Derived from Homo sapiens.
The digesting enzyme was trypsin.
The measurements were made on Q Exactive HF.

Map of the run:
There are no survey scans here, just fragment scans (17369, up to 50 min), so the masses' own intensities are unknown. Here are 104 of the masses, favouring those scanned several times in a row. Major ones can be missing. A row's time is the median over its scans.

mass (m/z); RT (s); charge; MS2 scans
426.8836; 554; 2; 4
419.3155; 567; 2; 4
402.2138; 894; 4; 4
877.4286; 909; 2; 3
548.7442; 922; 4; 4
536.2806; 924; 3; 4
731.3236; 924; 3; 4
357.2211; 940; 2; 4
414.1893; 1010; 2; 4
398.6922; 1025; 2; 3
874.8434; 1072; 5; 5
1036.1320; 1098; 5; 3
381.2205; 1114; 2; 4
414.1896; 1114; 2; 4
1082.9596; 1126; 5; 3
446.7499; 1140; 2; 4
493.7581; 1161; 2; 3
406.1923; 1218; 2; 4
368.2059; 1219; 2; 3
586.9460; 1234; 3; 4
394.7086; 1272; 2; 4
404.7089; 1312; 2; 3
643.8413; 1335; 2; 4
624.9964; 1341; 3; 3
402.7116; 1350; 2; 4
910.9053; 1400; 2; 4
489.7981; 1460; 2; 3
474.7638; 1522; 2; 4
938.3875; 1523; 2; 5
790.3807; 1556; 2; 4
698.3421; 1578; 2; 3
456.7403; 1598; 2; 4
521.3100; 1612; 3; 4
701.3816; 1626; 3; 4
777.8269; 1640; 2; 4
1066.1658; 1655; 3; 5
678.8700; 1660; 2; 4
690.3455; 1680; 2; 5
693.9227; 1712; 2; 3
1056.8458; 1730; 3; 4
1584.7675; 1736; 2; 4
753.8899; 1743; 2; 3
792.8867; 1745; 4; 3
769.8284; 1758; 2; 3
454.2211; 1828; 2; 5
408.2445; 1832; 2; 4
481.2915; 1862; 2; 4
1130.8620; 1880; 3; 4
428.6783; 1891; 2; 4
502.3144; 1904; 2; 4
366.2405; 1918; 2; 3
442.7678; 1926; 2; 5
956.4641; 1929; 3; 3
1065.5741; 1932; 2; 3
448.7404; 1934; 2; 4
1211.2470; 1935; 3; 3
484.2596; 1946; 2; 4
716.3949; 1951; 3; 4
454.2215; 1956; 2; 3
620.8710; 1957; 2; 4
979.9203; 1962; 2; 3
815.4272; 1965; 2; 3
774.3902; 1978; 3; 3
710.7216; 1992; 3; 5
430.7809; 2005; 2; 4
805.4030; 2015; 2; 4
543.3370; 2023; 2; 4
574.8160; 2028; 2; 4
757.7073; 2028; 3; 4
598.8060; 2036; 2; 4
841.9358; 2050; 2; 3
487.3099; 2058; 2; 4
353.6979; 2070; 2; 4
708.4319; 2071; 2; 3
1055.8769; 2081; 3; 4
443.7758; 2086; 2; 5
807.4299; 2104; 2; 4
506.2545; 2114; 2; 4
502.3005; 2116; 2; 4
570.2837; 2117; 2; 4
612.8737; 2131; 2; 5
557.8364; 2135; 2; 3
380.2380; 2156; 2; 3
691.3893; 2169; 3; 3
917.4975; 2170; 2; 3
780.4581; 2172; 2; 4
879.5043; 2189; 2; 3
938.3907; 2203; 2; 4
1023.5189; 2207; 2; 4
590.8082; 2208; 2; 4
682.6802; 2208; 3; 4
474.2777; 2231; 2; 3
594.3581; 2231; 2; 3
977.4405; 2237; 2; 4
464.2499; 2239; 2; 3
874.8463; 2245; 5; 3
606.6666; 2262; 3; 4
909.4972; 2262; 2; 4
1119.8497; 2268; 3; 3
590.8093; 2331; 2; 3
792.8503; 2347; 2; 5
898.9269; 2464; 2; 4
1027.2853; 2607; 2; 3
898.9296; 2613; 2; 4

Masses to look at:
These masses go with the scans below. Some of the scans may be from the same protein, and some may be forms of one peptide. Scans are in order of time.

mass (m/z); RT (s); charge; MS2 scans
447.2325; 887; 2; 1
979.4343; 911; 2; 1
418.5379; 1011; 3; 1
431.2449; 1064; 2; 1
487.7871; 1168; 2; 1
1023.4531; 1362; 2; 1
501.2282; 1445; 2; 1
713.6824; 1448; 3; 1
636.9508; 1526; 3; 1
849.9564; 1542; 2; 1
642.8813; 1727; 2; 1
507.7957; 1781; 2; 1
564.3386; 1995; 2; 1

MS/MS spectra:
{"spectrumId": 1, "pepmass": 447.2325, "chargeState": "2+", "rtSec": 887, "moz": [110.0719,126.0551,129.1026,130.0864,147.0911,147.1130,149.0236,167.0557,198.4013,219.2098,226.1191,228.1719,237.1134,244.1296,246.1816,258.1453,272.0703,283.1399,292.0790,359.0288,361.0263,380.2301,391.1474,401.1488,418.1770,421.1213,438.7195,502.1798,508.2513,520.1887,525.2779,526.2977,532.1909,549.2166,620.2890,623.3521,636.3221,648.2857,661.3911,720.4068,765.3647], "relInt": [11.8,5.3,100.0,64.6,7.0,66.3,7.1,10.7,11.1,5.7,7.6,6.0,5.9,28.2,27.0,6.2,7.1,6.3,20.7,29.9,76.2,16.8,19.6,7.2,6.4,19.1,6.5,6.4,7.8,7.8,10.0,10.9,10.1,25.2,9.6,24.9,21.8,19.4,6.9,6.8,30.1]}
Fragment annotation: 147.1130 -> y1 +K, 246.1816 -> y2 +V, 636.3221 -> y5 +C[+57.0215]MV, 765.3647 -> y6 +E, 258.1453 -> b2 +KE, 418.1770 -> b3 +C[+57.0215], 549.2166 -> b4 +M, 648.2857 -> b5 +V, 129.1026 -> y1-H2O, 130.0864 -> y1-NH3, 228.1719 -> y2-H2O, 401.1488 -> b3-NH3, 532.1909 -> b4-NH3, 620.2890 -> a5, 438.7195 -> precursor-NH3^2, 391.1474 -> internal C[+57.0215]MV, 421.1213 -> internal EC[+57.0215]M, 520.1887 -> internal EC[+57.0215]MV
Candidate sequences:
  KEC[+57.0215]MVVK 99%
Source protein: Prolactin-inducible protein (PIP, P12273)

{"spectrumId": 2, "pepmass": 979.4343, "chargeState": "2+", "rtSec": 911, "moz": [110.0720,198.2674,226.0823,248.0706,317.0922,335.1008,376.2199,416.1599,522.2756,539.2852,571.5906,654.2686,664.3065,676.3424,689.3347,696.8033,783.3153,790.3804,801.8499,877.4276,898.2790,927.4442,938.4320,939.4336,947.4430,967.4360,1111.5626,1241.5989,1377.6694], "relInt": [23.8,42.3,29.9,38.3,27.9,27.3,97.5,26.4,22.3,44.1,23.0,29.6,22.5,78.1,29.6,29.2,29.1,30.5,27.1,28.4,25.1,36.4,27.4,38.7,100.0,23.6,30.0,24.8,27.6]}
Fragment annotation: 376.2199 -> y3 +TQK, 539.2852 -> y4 +Y, 676.3424 -> y5 +H, 790.3804 -> y6 +N, 927.4442 -> y7 +H, 1111.5626 -> y9 +AL, 1377.6694 -> y11 +HE, 689.3347 -> y11^2, 248.0706 -> b2 +SC[+57.0215], 335.1008 -> b3 +S, 317.0922 -> b3-H2O, 416.1599 -> b4-H2O, 654.2686 -> b6-CH4SO, 967.4360 -> b9-CH4SO, 783.3153 -> b13-NH3^2, 947.4430 -> precursor-CH4SO^2, 110.0720 -> imm(H)
Candidate sequences:
  SC[+57.0215]SVM[+15.9949]HEALHNHYTQK 99%
Source protein: Immunoglobulin gamma-1 heavy chain (P0DOX5) (or a close relative)

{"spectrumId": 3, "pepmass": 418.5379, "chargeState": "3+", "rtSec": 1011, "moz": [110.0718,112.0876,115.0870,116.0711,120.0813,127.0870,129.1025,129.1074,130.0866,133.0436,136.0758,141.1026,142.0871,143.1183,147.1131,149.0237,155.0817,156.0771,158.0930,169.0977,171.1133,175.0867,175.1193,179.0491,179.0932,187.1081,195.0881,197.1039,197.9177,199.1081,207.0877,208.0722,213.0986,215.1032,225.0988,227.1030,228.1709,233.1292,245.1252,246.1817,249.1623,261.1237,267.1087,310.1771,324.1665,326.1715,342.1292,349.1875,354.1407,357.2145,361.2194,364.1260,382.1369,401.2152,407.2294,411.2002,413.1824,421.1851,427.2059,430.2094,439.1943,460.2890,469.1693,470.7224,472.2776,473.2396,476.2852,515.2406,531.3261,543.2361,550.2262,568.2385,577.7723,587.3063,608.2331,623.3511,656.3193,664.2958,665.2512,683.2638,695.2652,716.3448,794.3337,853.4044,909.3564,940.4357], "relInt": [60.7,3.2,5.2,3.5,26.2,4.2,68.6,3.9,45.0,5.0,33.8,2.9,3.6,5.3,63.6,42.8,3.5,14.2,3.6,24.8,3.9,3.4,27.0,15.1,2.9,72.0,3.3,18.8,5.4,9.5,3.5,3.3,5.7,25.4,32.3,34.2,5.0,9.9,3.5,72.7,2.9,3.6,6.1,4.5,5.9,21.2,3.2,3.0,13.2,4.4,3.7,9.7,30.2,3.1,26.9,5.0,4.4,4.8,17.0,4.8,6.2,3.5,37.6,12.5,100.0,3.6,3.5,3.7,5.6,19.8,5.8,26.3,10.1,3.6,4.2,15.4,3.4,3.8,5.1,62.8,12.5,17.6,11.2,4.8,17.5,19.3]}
Fragment annotation: 147.1131 -> y1 +K, 246.1817 -> y2 +V, 472.2776 -> y4 +PE, 587.3063 -> y5 +D, 716.3448 -> y6 +E, 853.4044 -> y7 +H, 427.2059 -> y7^2, 940.4357 -> y8 +S, 470.7224 -> y8^2, 577.7723 -> y10^2 +DV, 215.1032 -> b2 +VD, 129.1025 -> y1-H2O, 130.0866 -> y1-NH3, 228.1709 -> y2-H2O, 357.2145 -> y3-H2O, 187.1081 -> a2, 324.1665 -> internal VSH, 326.1715 -> internal PEV, 342.1292 -> internal EDP, 354.1407 -> internal SHE, 364.1260 -> internal HED-H2O, 382.1369 -> internal HED, 439.1943 -> internal DVSH, 469.1693 -> internal SHED, 110.0718 -> imm(H)
Candidate sequences:
  VDVSHEDPEVK 99%
Source protein: Immunoglobulin gamma-1 heavy chain (P0DOX5) (or a close relative)

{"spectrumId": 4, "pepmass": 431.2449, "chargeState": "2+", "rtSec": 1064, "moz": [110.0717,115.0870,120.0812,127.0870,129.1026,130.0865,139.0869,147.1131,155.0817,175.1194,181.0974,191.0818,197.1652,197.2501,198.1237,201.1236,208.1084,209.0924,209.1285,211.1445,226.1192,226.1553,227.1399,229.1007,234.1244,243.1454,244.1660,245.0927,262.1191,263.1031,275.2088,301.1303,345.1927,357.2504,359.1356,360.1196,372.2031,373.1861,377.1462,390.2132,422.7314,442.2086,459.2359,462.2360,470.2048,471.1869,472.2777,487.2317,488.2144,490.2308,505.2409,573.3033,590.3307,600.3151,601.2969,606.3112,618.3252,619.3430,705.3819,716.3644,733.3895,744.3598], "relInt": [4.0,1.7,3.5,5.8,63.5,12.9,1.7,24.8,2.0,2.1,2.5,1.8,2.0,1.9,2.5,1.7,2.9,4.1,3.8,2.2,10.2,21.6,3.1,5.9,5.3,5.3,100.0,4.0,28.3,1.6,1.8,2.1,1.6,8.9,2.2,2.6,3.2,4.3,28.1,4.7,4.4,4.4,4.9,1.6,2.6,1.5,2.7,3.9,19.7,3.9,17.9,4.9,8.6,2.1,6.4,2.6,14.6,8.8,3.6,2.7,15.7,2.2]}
Fragment annotation: 147.1131 -> y1 +K, 244.1660 -> y2 +P, 357.2504 -> y3 +I, 472.2777 -> y4 +D, 619.3430 -> y5 +F, 733.3895 -> y6 +N, 243.1454 -> b2 +KN, 390.2132 -> b3 +F, 505.2409 -> b4 +D, 618.3252 -> b5 +I, 129.1026 -> y1-H2O, 130.0865 -> y1-NH3, 226.1553 -> y2-H2O, 227.1399 -> y2-NH3, 716.3644 -> y6-NH3, 226.1192 -> b2-NH3, 372.2031 -> b3-H2O, 373.1861 -> b3-NH3, 487.2317 -> b4-H2O, 488.2144 -> b4-NH3, 600.3151 -> b5-H2O, 601.2969 -> b5-NH3, 590.3307 -> a5, 422.7314 -> precursor-NH3^2, 211.1445 -> internal IP, 234.1244 -> internal NF-CO, 262.1191 -> internal NF, 263.1031 -> internal FD, 377.1462 -> internal NFD, 490.2308 -> internal NFDI, 120.0812 -> imm(F)
Candidate sequences:
  KNFDIPK 99%
Source protein: Prolactin-inducible protein (PIP, P12273)

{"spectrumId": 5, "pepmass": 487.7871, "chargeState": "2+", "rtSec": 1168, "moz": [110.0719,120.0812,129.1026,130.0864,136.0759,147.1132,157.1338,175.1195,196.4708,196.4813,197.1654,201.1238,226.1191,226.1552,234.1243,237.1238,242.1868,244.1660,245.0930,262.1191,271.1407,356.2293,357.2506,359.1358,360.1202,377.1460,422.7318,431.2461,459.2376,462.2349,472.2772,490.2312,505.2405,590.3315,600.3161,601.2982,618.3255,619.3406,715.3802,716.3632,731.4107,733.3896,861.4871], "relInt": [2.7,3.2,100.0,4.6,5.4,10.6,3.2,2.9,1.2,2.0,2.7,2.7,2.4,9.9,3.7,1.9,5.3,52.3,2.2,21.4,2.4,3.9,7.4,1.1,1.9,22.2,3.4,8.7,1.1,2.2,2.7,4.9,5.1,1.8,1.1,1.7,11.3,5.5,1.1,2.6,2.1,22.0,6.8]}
Against scan 4, this peptide measures about 113.08 Da heavier. Recurring here: scan 4's y1, y2, y3, y4, y5 and y6. Moved by the same mass: scan 4's b2 to 356.2293 (b3 here), b4 to 618.3255 (b5 here), b5 to 731.4107 (b6 here).
Fragment annotation: 147.1132 -> y1 +K, 244.1660 -> y2 +P, 357.2506 -> y3 +I, 472.2772 -> y4 +D, 619.3406 -> y5 +F, 733.3896 -> y6 +N, 861.4871 -> y7 +K, 431.2461 -> y7^2, 242.1868 -> b2 +IK, 356.2293 -> b3 +N, 618.3255 -> b5 +FD, 731.4107 -> b6 +I, 129.1026 -> y1-H2O, 130.0864 -> y1-NH3, 226.1552 -> y2-H2O, 715.3802 -> y6-H2O, 716.3632 -> y6-NH3, 422.7318 -> y7-NH3^2, 600.3161 -> b5-H2O, 601.2982 -> b5-NH3, 590.3315 -> a5, 234.1243 -> internal NF-CO, 262.1191 -> internal NF, 377.1460 -> internal NFD, 490.2312 -> internal NFDI, 505.2405 -> internal KNFD, 120.0812 -> imm(F)
Candidate sequences:
  IKNFDIPK 99%
Source protein: Prolactin-inducible protein (PIP, P12273)

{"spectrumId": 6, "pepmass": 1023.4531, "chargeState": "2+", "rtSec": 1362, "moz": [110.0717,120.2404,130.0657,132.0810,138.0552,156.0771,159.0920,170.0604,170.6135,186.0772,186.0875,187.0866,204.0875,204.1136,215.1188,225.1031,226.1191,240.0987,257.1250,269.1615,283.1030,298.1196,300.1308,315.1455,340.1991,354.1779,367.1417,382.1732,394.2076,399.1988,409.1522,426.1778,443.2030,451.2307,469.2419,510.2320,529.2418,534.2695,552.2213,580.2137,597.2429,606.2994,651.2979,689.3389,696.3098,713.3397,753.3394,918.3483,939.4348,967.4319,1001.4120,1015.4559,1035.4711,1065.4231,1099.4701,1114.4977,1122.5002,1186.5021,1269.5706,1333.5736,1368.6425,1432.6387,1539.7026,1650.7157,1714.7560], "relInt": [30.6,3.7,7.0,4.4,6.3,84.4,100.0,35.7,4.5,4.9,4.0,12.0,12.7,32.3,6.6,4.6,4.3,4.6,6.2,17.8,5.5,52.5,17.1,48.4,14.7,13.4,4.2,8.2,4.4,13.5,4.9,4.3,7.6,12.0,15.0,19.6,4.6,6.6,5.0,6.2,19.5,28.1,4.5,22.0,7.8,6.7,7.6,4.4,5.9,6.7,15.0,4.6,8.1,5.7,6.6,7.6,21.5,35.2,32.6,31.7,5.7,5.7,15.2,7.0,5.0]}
Fragment annotation: 156.0771 -> y1 +H, 269.1615 -> y2 +L, 340.1991 -> y3 +A, 469.2419 -> y4 +E, 606.2994 -> y5 +H, 753.3394 -> y6 +M[+15.9949], 939.4348 -> y8 +SV, 1099.4701 -> y9 +C[+57.0215], 1186.5021 -> y10 +S, 1333.5736 -> y11 +F, 1432.6387 -> y12 +V, 315.1455 -> b2 +WQ, 443.2030 -> b3 +Q, 713.3397 -> b6 +GNV, 451.2307 -> y4-H2O, 689.3389 -> y6-CH4SO, 1035.4711 -> y9-CH4SO, 1122.5002 -> y10-CH4SO, 1269.5706 -> y11-CH4SO, 1368.6425 -> y12-CH4SO, 1539.7026 -> y14-CH4SO, 298.1196 -> b2-NH3, 426.1778 -> b3-NH3, 597.2429 -> b5-NH3, 696.3098 -> b6-NH3, 186.0875 -> internal QG, 257.1250 -> internal QQ, 300.1308 -> internal QGN, 399.1988 -> internal QGNV, 110.0717 -> imm(H), 159.0920 -> imm(W)
Candidate sequences:
  WQQGNVFSC[+57.0215]SVM[+15.9949]HEALH 99%
Source protein: Immunoglobulin gamma-1 heavy chain (P0DOX5) (or a close relative)

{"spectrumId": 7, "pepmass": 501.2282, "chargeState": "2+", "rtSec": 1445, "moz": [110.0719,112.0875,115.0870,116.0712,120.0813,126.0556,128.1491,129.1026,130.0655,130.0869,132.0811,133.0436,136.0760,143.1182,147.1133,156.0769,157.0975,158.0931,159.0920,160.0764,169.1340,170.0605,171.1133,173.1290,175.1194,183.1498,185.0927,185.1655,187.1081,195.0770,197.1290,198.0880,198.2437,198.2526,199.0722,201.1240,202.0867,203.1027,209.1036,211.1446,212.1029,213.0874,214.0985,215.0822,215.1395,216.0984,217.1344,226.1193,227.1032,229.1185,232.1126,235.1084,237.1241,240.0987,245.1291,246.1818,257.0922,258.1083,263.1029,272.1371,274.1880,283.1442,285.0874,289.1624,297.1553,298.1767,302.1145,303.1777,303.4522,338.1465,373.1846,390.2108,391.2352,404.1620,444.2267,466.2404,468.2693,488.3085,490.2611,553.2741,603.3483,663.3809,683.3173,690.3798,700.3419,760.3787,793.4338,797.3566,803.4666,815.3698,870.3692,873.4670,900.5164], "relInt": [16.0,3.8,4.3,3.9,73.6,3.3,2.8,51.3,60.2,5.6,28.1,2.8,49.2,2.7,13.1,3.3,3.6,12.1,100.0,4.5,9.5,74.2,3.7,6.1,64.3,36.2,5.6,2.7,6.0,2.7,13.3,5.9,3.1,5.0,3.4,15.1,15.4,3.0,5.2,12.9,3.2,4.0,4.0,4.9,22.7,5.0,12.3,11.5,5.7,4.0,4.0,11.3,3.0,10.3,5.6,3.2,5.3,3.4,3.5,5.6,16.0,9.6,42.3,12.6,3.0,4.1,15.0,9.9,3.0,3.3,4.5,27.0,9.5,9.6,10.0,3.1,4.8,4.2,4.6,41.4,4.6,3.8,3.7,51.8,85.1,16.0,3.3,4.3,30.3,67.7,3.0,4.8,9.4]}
Fragment annotation: 175.1194 -> y1 +R, 289.1624 -> y2 +N, 390.2108 -> y3 +T, 553.2741 -> y4 +Y, 700.3419 -> y5 +F, 815.3698 -> y6 +D, 302.1145 -> b2 +WD, 158.0931 -> y1-NH3, 272.1371 -> y2-NH3, 373.1846 -> y3-NH3, 683.3173 -> y5-NH3, 797.3566 -> y6-H2O, 198.0880 -> internal TN-H2O, 216.0984 -> internal TN, 235.1084 -> internal DF-CO, 263.1029 -> internal DF, 112.0875 -> imm(R-NH3), 120.0813 -> imm(F), 136.0760 -> imm(Y), 159.0920 -> imm(W)
Candidate sequences:
  WDFYTNR 99%
Source protein: Prolactin-inducible protein (PIP, P12273)

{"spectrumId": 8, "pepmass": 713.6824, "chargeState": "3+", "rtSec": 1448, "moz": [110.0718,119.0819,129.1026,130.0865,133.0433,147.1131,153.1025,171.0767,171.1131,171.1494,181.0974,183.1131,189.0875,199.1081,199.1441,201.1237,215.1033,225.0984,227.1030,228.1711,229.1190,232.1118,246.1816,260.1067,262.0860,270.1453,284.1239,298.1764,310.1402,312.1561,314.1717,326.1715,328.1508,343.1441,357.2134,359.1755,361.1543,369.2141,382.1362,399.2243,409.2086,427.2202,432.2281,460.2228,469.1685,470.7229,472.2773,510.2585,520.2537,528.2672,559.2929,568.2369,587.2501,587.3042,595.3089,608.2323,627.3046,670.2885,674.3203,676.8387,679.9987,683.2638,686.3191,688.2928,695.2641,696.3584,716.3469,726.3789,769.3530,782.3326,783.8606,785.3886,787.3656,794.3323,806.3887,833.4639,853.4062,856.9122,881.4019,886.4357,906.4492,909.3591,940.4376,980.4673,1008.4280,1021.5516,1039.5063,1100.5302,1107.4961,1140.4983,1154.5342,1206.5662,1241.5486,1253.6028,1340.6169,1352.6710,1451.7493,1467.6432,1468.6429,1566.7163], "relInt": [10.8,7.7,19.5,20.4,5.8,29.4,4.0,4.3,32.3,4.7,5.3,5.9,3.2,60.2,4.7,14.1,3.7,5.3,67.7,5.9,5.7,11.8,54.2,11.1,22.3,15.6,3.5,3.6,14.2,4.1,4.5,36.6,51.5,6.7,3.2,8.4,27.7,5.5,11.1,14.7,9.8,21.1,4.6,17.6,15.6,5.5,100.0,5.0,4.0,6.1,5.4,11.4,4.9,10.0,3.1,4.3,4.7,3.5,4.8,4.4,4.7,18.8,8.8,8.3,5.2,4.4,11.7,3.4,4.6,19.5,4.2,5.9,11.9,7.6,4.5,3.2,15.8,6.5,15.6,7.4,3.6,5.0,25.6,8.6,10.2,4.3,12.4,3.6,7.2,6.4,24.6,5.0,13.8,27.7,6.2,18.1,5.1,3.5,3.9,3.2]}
Relative to scan 3, the neutral mass is about 885.43 Da heavier. The peaks in common include that scan's y1, y2, y4, y5, y6, y7, y8 and y8^2. Moved by the same mass: that scan's b2 to 1100.5302 (b10 here).
Fragment annotation: 147.1131 -> y1 +K, 246.1816 -> y2 +V, 472.2773 -> y4 +PE, 587.3042 -> y5 +D, 716.3469 -> y6 +E, 853.4062 -> y7 +H, 940.4376 -> y8 +S, 470.7229 -> y8^2, 1039.5063 -> y9 +V, 520.2537 -> y9^2, 1154.5342 -> y10 +D, 1253.6028 -> y11 +V, 627.3046 -> y11^2, 1352.6710 -> y12 +V, 676.8387 -> y12^2, 1451.7493 -> y13 +V, 726.3789 -> y13^2, 806.3887 -> y14^2 +C[+57.0215], 856.9122 -> y15^2 +T, 906.4492 -> y16^2 +V, 679.9987 -> y18^3 +PE, 199.1081 -> b2 +TP, 328.1508 -> b3 +E, 427.2202 -> b4 +V, 528.2672 -> b5 +T, 688.2928 -> b6 +C[+57.0215], 787.3656 -> b7 +V, 886.4357 -> b8 +V, 1100.5302 -> b10 +VD, 129.1026 -> y1-H2O, 130.0865 -> y1-NH3, 228.1711 -> y2-H2O, 357.2134 -> y3-H2O, 181.0974 -> b2-H2O, 310.1402 -> b3-H2O, 409.2086 -> b4-H2O, 510.2585 -> b5-H2O, 670.2885 -> b6-H2O, 769.3530 -> b7-H2O, 171.1131 -> a2, 399.2243 -> a4, 171.1494 -> internal VV-CO, 183.1131 -> internal VT-H2O, 199.1441 -> internal VV, 201.1237 -> internal VT, 215.1033 -> internal VD, 225.0984 -> internal SH, 227.1030 -> internal PE, 229.1190 -> internal EV, 232.1118 -> internal C[+57.0215]V-CO, 260.1067 -> internal C[+57.0215]V, 262.0860 -> internal TC[+57.0215], 314.1717 -> internal VVD, 326.1715 -> internal PEV, 343.1441 -> internal VTC[+57.0215]-H2O, 359.1755 -> internal C[+57.0215]VV, 361.1543 -> internal VTC[+57.0215], 382.1362 -> internal HED, 460.2228 -> internal VTC[+57.0215]V, 469.1685 -> internal SHED, 587.2501 -> internal PEVTC[+57.0215], 686.3191 -> internal PEVTC[+57.0215]V, 110.0718 -> imm(H), 133.0433 -> imm(C(cam))
Candidate sequences:
  TPEVTC[+57.0215]VVVDVSHEDPEVK 99%
Source protein: Immunoglobulin gamma-1 heavy chain (P0DOX5) (or a close relative)

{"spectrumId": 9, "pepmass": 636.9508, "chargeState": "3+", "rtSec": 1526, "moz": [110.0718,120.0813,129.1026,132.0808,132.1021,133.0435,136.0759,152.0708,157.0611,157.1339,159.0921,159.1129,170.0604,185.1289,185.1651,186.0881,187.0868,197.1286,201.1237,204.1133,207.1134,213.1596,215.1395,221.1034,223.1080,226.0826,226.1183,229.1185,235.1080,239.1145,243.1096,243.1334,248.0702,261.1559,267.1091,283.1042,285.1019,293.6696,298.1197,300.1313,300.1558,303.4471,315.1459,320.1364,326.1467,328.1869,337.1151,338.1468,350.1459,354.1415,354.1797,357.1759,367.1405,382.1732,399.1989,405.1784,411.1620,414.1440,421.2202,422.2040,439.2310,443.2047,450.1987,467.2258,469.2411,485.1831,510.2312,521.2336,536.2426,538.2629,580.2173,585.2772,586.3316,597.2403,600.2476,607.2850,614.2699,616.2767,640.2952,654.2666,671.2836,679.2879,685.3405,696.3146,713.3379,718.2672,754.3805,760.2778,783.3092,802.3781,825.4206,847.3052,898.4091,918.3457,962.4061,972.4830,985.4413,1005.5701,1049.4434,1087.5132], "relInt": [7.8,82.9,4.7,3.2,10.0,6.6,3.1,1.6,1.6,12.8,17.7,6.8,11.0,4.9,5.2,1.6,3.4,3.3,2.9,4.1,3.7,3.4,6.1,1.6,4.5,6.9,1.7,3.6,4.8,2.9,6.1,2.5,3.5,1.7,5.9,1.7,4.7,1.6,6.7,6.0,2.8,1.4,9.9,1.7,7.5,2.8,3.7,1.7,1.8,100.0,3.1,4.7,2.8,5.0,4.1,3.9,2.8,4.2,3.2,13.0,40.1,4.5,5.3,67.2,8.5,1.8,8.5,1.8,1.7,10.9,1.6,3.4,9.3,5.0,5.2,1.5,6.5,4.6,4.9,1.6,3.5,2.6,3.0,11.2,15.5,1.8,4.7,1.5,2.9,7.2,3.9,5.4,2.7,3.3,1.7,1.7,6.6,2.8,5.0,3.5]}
Relative to scan 6, this peptide measures about 137.06 Da lighter. The peaks in common include that scan's b2, b3 and b6. Shifted by that mass: scan 6's y2 to 132.1021 (y1 here), y5 to 469.2411 (y4 here), y6 to 616.2767 (y5 here), y8 to 802.3781 (y7 here), y9 to 962.4061 (y8 here).
Fragment annotation: 132.1021 -> y1 +L, 469.2411 -> y4 +HEA, 616.2767 -> y5 +M[+15.9949], 802.3781 -> y7 +SV, 962.4061 -> y8 +C[+57.0215], 1049.4434 -> y9 +S, 315.1459 -> b2 +WQ, 443.2047 -> b3 +Q, 614.2699 -> b5 +GN, 713.3379 -> b6 +V, 185.1289 -> y2-H2O, 226.1183 -> y4-H2O^2, 898.4091 -> y8-CH4SO, 985.4413 -> y9-CH4SO, 298.1197 -> b2-NH3, 597.2403 -> b5-NH3, 696.3146 -> b6-NH3, 685.3405 -> a6, 300.1313 -> internal QGN, 320.1364 -> internal HEA-H2O, 338.1468 -> internal HEA, 399.1989 -> internal QGNV, 414.1440 -> internal M[+15.9949]HE, 485.1831 -> internal M[+15.9949]HEA, 110.0718 -> imm(H), 120.0813 -> imm(F), 133.0435 -> imm(C(cam)), 159.0921 -> imm(W)
Candidate sequences:
  WQQGNVFSC[+57.0215]SVM[+15.9949]HEAL 99%
Source protein: Immunoglobulin gamma-1 heavy chain (P0DOX5) (or a close relative)

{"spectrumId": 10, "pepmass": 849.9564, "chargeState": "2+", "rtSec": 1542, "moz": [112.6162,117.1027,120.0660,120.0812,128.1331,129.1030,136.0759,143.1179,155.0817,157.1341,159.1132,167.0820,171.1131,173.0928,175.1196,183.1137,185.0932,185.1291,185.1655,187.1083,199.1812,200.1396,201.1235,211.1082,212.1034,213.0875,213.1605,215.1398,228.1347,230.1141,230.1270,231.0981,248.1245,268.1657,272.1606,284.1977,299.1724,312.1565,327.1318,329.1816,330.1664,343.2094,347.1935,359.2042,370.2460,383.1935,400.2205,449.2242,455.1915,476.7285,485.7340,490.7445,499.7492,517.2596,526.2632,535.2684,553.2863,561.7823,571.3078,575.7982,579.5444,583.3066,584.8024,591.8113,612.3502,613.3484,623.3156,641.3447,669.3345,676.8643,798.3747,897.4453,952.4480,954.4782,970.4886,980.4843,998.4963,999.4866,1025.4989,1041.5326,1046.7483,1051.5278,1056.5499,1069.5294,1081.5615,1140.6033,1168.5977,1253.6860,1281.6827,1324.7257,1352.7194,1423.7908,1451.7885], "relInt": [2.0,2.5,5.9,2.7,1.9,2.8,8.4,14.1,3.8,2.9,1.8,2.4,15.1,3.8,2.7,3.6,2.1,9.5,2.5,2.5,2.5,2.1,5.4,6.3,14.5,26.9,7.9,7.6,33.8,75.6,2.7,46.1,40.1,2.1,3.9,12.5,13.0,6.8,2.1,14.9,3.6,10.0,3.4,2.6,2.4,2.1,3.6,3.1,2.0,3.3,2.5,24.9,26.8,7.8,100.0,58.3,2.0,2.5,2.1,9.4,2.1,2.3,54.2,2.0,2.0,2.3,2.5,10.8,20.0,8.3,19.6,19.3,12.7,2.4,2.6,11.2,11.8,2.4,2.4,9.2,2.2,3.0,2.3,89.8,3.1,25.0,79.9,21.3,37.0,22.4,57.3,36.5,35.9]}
Fragment annotation: 120.0660 -> y1 +T, 248.1245 -> y2 +Q, 347.1935 -> y3 +V, 187.1083 -> b2 +SV, 343.2094 -> b3 +R, 669.3345 -> b6 +PND, 798.3747 -> b7 +E, 897.4453 -> b8 +V, 449.2242 -> b8^2, 998.4963 -> b9 +T, 499.7492 -> b9^2, 1069.5294 -> b10 +A, 535.2684 -> b10^2, 1168.5977 -> b11 +V, 584.8024 -> b11^2, 1281.6827 -> b12 +L, 641.3447 -> b12^2, 1352.7194 -> b13 +A, 676.8643 -> b13^2, 1451.7885 -> b14 +V, 230.1141 -> y2-H2O, 231.0981 -> y2-NH3, 329.1816 -> y3-H2O, 330.1664 -> y3-NH3, 400.2205 -> y4-H2O, 980.4843 -> b9-H2O, 490.7445 -> b9-H2O^2, 1051.5278 -> b10-H2O, 526.2632 -> b10-H2O^2, 575.7982 -> b11-H2O^2, 159.1132 -> a2, 1041.5326 -> a10, 1140.6033 -> a11, 1253.6860 -> a12, 1324.7257 -> a13, 1423.7908 -> a14, 143.1179 -> internal AV-CO, 155.0817 -> internal TA-H2O, 157.1341 -> internal LA-CO, 171.1131 -> internal AV, 173.0928 -> internal TA, 183.1137 -> internal VT-H2O, 185.1291 -> internal LA, 185.1655 -> internal VL-CO, 200.1396 -> internal VQ-CO, 201.1235 -> internal VT, 212.1034 -> internal PN, 213.1605 -> internal VL, 228.1347 -> internal VQ, 272.1606 -> internal VTA, 284.1977 -> internal AVL, 299.1724 -> internal AVQ, 327.1318 -> internal PND
Candidate sequences:
  SVRPNDEVTAVLAVQT 99%
Source protein: Prolactin-inducible protein (PIP, P12273)

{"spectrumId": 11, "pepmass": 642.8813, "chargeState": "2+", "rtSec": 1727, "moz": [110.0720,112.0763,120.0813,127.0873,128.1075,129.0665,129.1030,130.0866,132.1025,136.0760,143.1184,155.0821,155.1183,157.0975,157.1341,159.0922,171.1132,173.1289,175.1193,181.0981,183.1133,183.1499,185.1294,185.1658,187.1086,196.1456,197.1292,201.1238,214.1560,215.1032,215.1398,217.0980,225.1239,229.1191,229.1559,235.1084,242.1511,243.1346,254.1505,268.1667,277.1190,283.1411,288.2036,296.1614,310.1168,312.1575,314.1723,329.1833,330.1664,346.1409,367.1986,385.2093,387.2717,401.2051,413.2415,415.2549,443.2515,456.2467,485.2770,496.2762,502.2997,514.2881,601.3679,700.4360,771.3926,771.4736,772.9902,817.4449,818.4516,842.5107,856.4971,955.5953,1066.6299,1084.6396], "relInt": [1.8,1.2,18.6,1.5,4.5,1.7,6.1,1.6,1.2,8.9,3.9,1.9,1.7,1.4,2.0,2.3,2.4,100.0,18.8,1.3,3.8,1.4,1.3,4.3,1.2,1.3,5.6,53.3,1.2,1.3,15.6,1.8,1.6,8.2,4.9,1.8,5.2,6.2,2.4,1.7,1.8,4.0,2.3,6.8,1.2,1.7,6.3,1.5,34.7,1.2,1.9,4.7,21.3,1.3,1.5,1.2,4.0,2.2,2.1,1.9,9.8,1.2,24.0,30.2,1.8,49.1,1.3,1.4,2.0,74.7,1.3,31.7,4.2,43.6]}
Fragment annotation: 175.1193 -> y1 +R, 288.2036 -> y2 +I, 387.2717 -> y3 +V, 502.2997 -> y4 +D, 601.3679 -> y5 +V, 700.4360 -> y6 +V, 771.4736 -> y7 +A, 842.5107 -> y8 +A, 955.5953 -> y9 +I, 1084.6396 -> y10 +Q[+0.9840], 201.1238 -> b2 +TV, 330.1664 -> b3 +Q[+0.9840], 443.2515 -> b4 +I, 514.2881 -> b5 +A, 485.2770 -> y4-NH3, 413.2415 -> y8-NH3^2, 1066.6299 -> y10-H2O, 183.1133 -> b2-H2O, 312.1575 -> b3-H2O, 496.2762 -> b5-H2O, 173.1289 -> a2, 415.2549 -> a4, 143.1184 -> internal AV-CO, 157.1341 -> internal IA-CO, 171.1132 -> internal AV, 185.1294 -> internal IA, 187.1086 -> internal VD-CO, 215.1032 -> internal VD, 215.1398 -> internal Q[+0.9840]I-CO, 229.1191 -> internal VQ[+0.9840], 242.1511 -> internal AAV, 243.1346 -> internal Q[+0.9840]I, 314.1723 -> internal Q[+0.9840]IA, 385.2093 -> internal Q[+0.9840]IAA
Candidate sequences:
  TVQ[+0.9840]IAAVVDVIR 99%
Source protein: Prolactin-inducible protein (PIP, P12273)

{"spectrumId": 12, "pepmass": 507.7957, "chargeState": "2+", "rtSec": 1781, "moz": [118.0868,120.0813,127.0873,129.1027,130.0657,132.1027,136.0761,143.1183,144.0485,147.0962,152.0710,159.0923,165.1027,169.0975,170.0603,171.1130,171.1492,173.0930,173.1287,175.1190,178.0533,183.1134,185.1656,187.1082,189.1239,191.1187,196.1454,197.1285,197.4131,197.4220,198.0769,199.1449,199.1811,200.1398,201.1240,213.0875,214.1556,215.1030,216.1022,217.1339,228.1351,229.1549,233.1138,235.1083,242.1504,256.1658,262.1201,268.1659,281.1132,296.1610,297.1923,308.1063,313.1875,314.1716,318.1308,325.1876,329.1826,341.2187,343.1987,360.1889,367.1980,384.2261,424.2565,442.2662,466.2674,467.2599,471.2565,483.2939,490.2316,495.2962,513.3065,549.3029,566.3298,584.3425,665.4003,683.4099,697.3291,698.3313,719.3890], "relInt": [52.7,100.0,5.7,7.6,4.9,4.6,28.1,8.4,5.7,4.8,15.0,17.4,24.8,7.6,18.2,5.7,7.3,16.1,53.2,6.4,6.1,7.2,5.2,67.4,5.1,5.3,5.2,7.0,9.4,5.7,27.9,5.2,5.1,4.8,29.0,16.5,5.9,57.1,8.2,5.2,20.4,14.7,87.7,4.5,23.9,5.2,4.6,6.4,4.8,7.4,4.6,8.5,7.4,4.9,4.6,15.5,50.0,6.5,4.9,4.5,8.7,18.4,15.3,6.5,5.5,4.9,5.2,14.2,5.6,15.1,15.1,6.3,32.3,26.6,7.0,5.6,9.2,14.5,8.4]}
Fragment annotation: 118.0868 -> y1 +V, 233.1138 -> y2 +D, 201.1240 -> b2 +TV, 329.1826 -> b3 +Q, 442.2662 -> b4 +I, 513.3065 -> b5 +A, 584.3425 -> b6 +A, 683.4099 -> b7 +V, 215.1030 -> y2-H2O, 314.1716 -> y3-H2O, 183.1134 -> b2-H2O, 424.2565 -> b4-H2O, 495.2962 -> b5-H2O, 566.3298 -> b6-H2O, 665.4003 -> b7-H2O, 173.1287 -> a2, 242.1504 -> internal AAV, 256.1658 -> internal IAA, 313.1875 -> internal QIA, 341.2187 -> internal VQI, 384.2261 -> internal QIAA
Candidate sequences:
  TVQIAAVVDV 99%
Source protein: Prolactin-inducible protein (PIP, P12273)

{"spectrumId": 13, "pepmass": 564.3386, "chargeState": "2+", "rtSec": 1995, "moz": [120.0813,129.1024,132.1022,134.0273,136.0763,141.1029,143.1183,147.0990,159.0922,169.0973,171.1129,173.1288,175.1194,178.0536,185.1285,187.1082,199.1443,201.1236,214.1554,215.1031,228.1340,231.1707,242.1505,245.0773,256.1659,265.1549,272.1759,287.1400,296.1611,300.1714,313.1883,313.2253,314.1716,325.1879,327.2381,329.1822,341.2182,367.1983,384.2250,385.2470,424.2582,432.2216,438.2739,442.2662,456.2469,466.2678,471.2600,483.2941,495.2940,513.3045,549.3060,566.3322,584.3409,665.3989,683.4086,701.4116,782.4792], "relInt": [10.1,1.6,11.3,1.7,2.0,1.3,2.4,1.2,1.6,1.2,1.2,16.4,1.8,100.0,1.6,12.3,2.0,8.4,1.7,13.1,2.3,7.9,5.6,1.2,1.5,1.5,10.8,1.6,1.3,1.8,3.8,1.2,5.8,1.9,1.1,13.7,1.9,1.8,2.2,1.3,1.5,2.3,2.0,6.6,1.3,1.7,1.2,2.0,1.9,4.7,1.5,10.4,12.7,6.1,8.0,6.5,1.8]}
Relative to scan 12, the neutral mass is about 113.09 Da heavier. Shared peaks include that scan's b2, b3, b4, b5, b6 and b7. Shifted by that mass: scan 12's y1 to 231.1707 (y2 here).
Fragment annotation: 132.1022 -> y1 +I, 231.1707 -> y2 +V, 201.1236 -> b2 +TV, 329.1822 -> b3 +Q, 442.2662 -> b4 +I, 513.3045 -> b5 +A, 584.3409 -> b6 +A, 683.4086 -> b7 +V, 782.4792 -> b8 +V, 424.2582 -> b4-H2O, 495.2940 -> b5-H2O, 566.3322 -> b6-H2O, 665.3989 -> b7-H2O, 173.1288 -> a2, 242.1505 -> internal AAV, 256.1659 -> internal IAA, 313.1883 -> internal QIA, 314.1716 -> internal VVD, 341.2182 -> internal VQI, 384.2250 -> internal QIAA
Candidate sequences:
  TVQIAAVVDVI 99%
Source protein: Prolactin-inducible protein (PIP, P12273)

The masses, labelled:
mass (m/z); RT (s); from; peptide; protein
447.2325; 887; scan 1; KEC[+57.0215]MVVK; PIP
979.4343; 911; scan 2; SC[+57.0215]SVM[+15.9949]HEALHNHYTQK; Immunoglobulin gamma-1 heavy chain (P0DOX5) (or a close relative)
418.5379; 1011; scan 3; VDVSHEDPEVK; Immunoglobulin gamma-1 heavy chain (P0DOX5) (or a close relative)
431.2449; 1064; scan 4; KNFDIPK; PIP
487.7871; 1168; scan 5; IKNFDIPK; PIP
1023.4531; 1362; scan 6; WQQGNVFSC[+57.0215]SVM[+15.9949]HEALH; Immunoglobulin gamma-1 heavy chain (P0DOX5) (or a close relative)
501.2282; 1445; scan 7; WDFYTNR; PIP
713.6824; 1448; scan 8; TPEVTC[+57.0215]VVVDVSHEDPEVK; Immunoglobulin gamma-1 heavy chain (P0DOX5) (or a close relative)
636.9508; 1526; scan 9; WQQGNVFSC[+57.0215]SVM[+15.9949]HEAL; Immunoglobulin gamma-1 heavy chain (P0DOX5) (or a close relative)
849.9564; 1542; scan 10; SVRPNDEVTAVLAVQT; PIP
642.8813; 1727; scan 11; TVQ[+0.9840]IAAVVDVIR; PIP
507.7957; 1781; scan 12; TVQIAAVVDV; PIP
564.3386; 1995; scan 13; TVQIAAVVDVI; PIP

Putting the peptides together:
- Scans 1, 4, 5, 7, 10, 11, 12 and 13: 8 peptides of Prolactin-inducible protein (PIP, P12273). These scans cover residues 37-60, 63-69 and 100-118 of its 146 residues.
- Scans 2, 3, 6, 8 and 9: 5 peptides of Immunoglobulin gamma-1 heavy chain (P0DOX5). These scans cover residues 258-276 and 419-441 of its 449 residues. Each could also come from a close relative.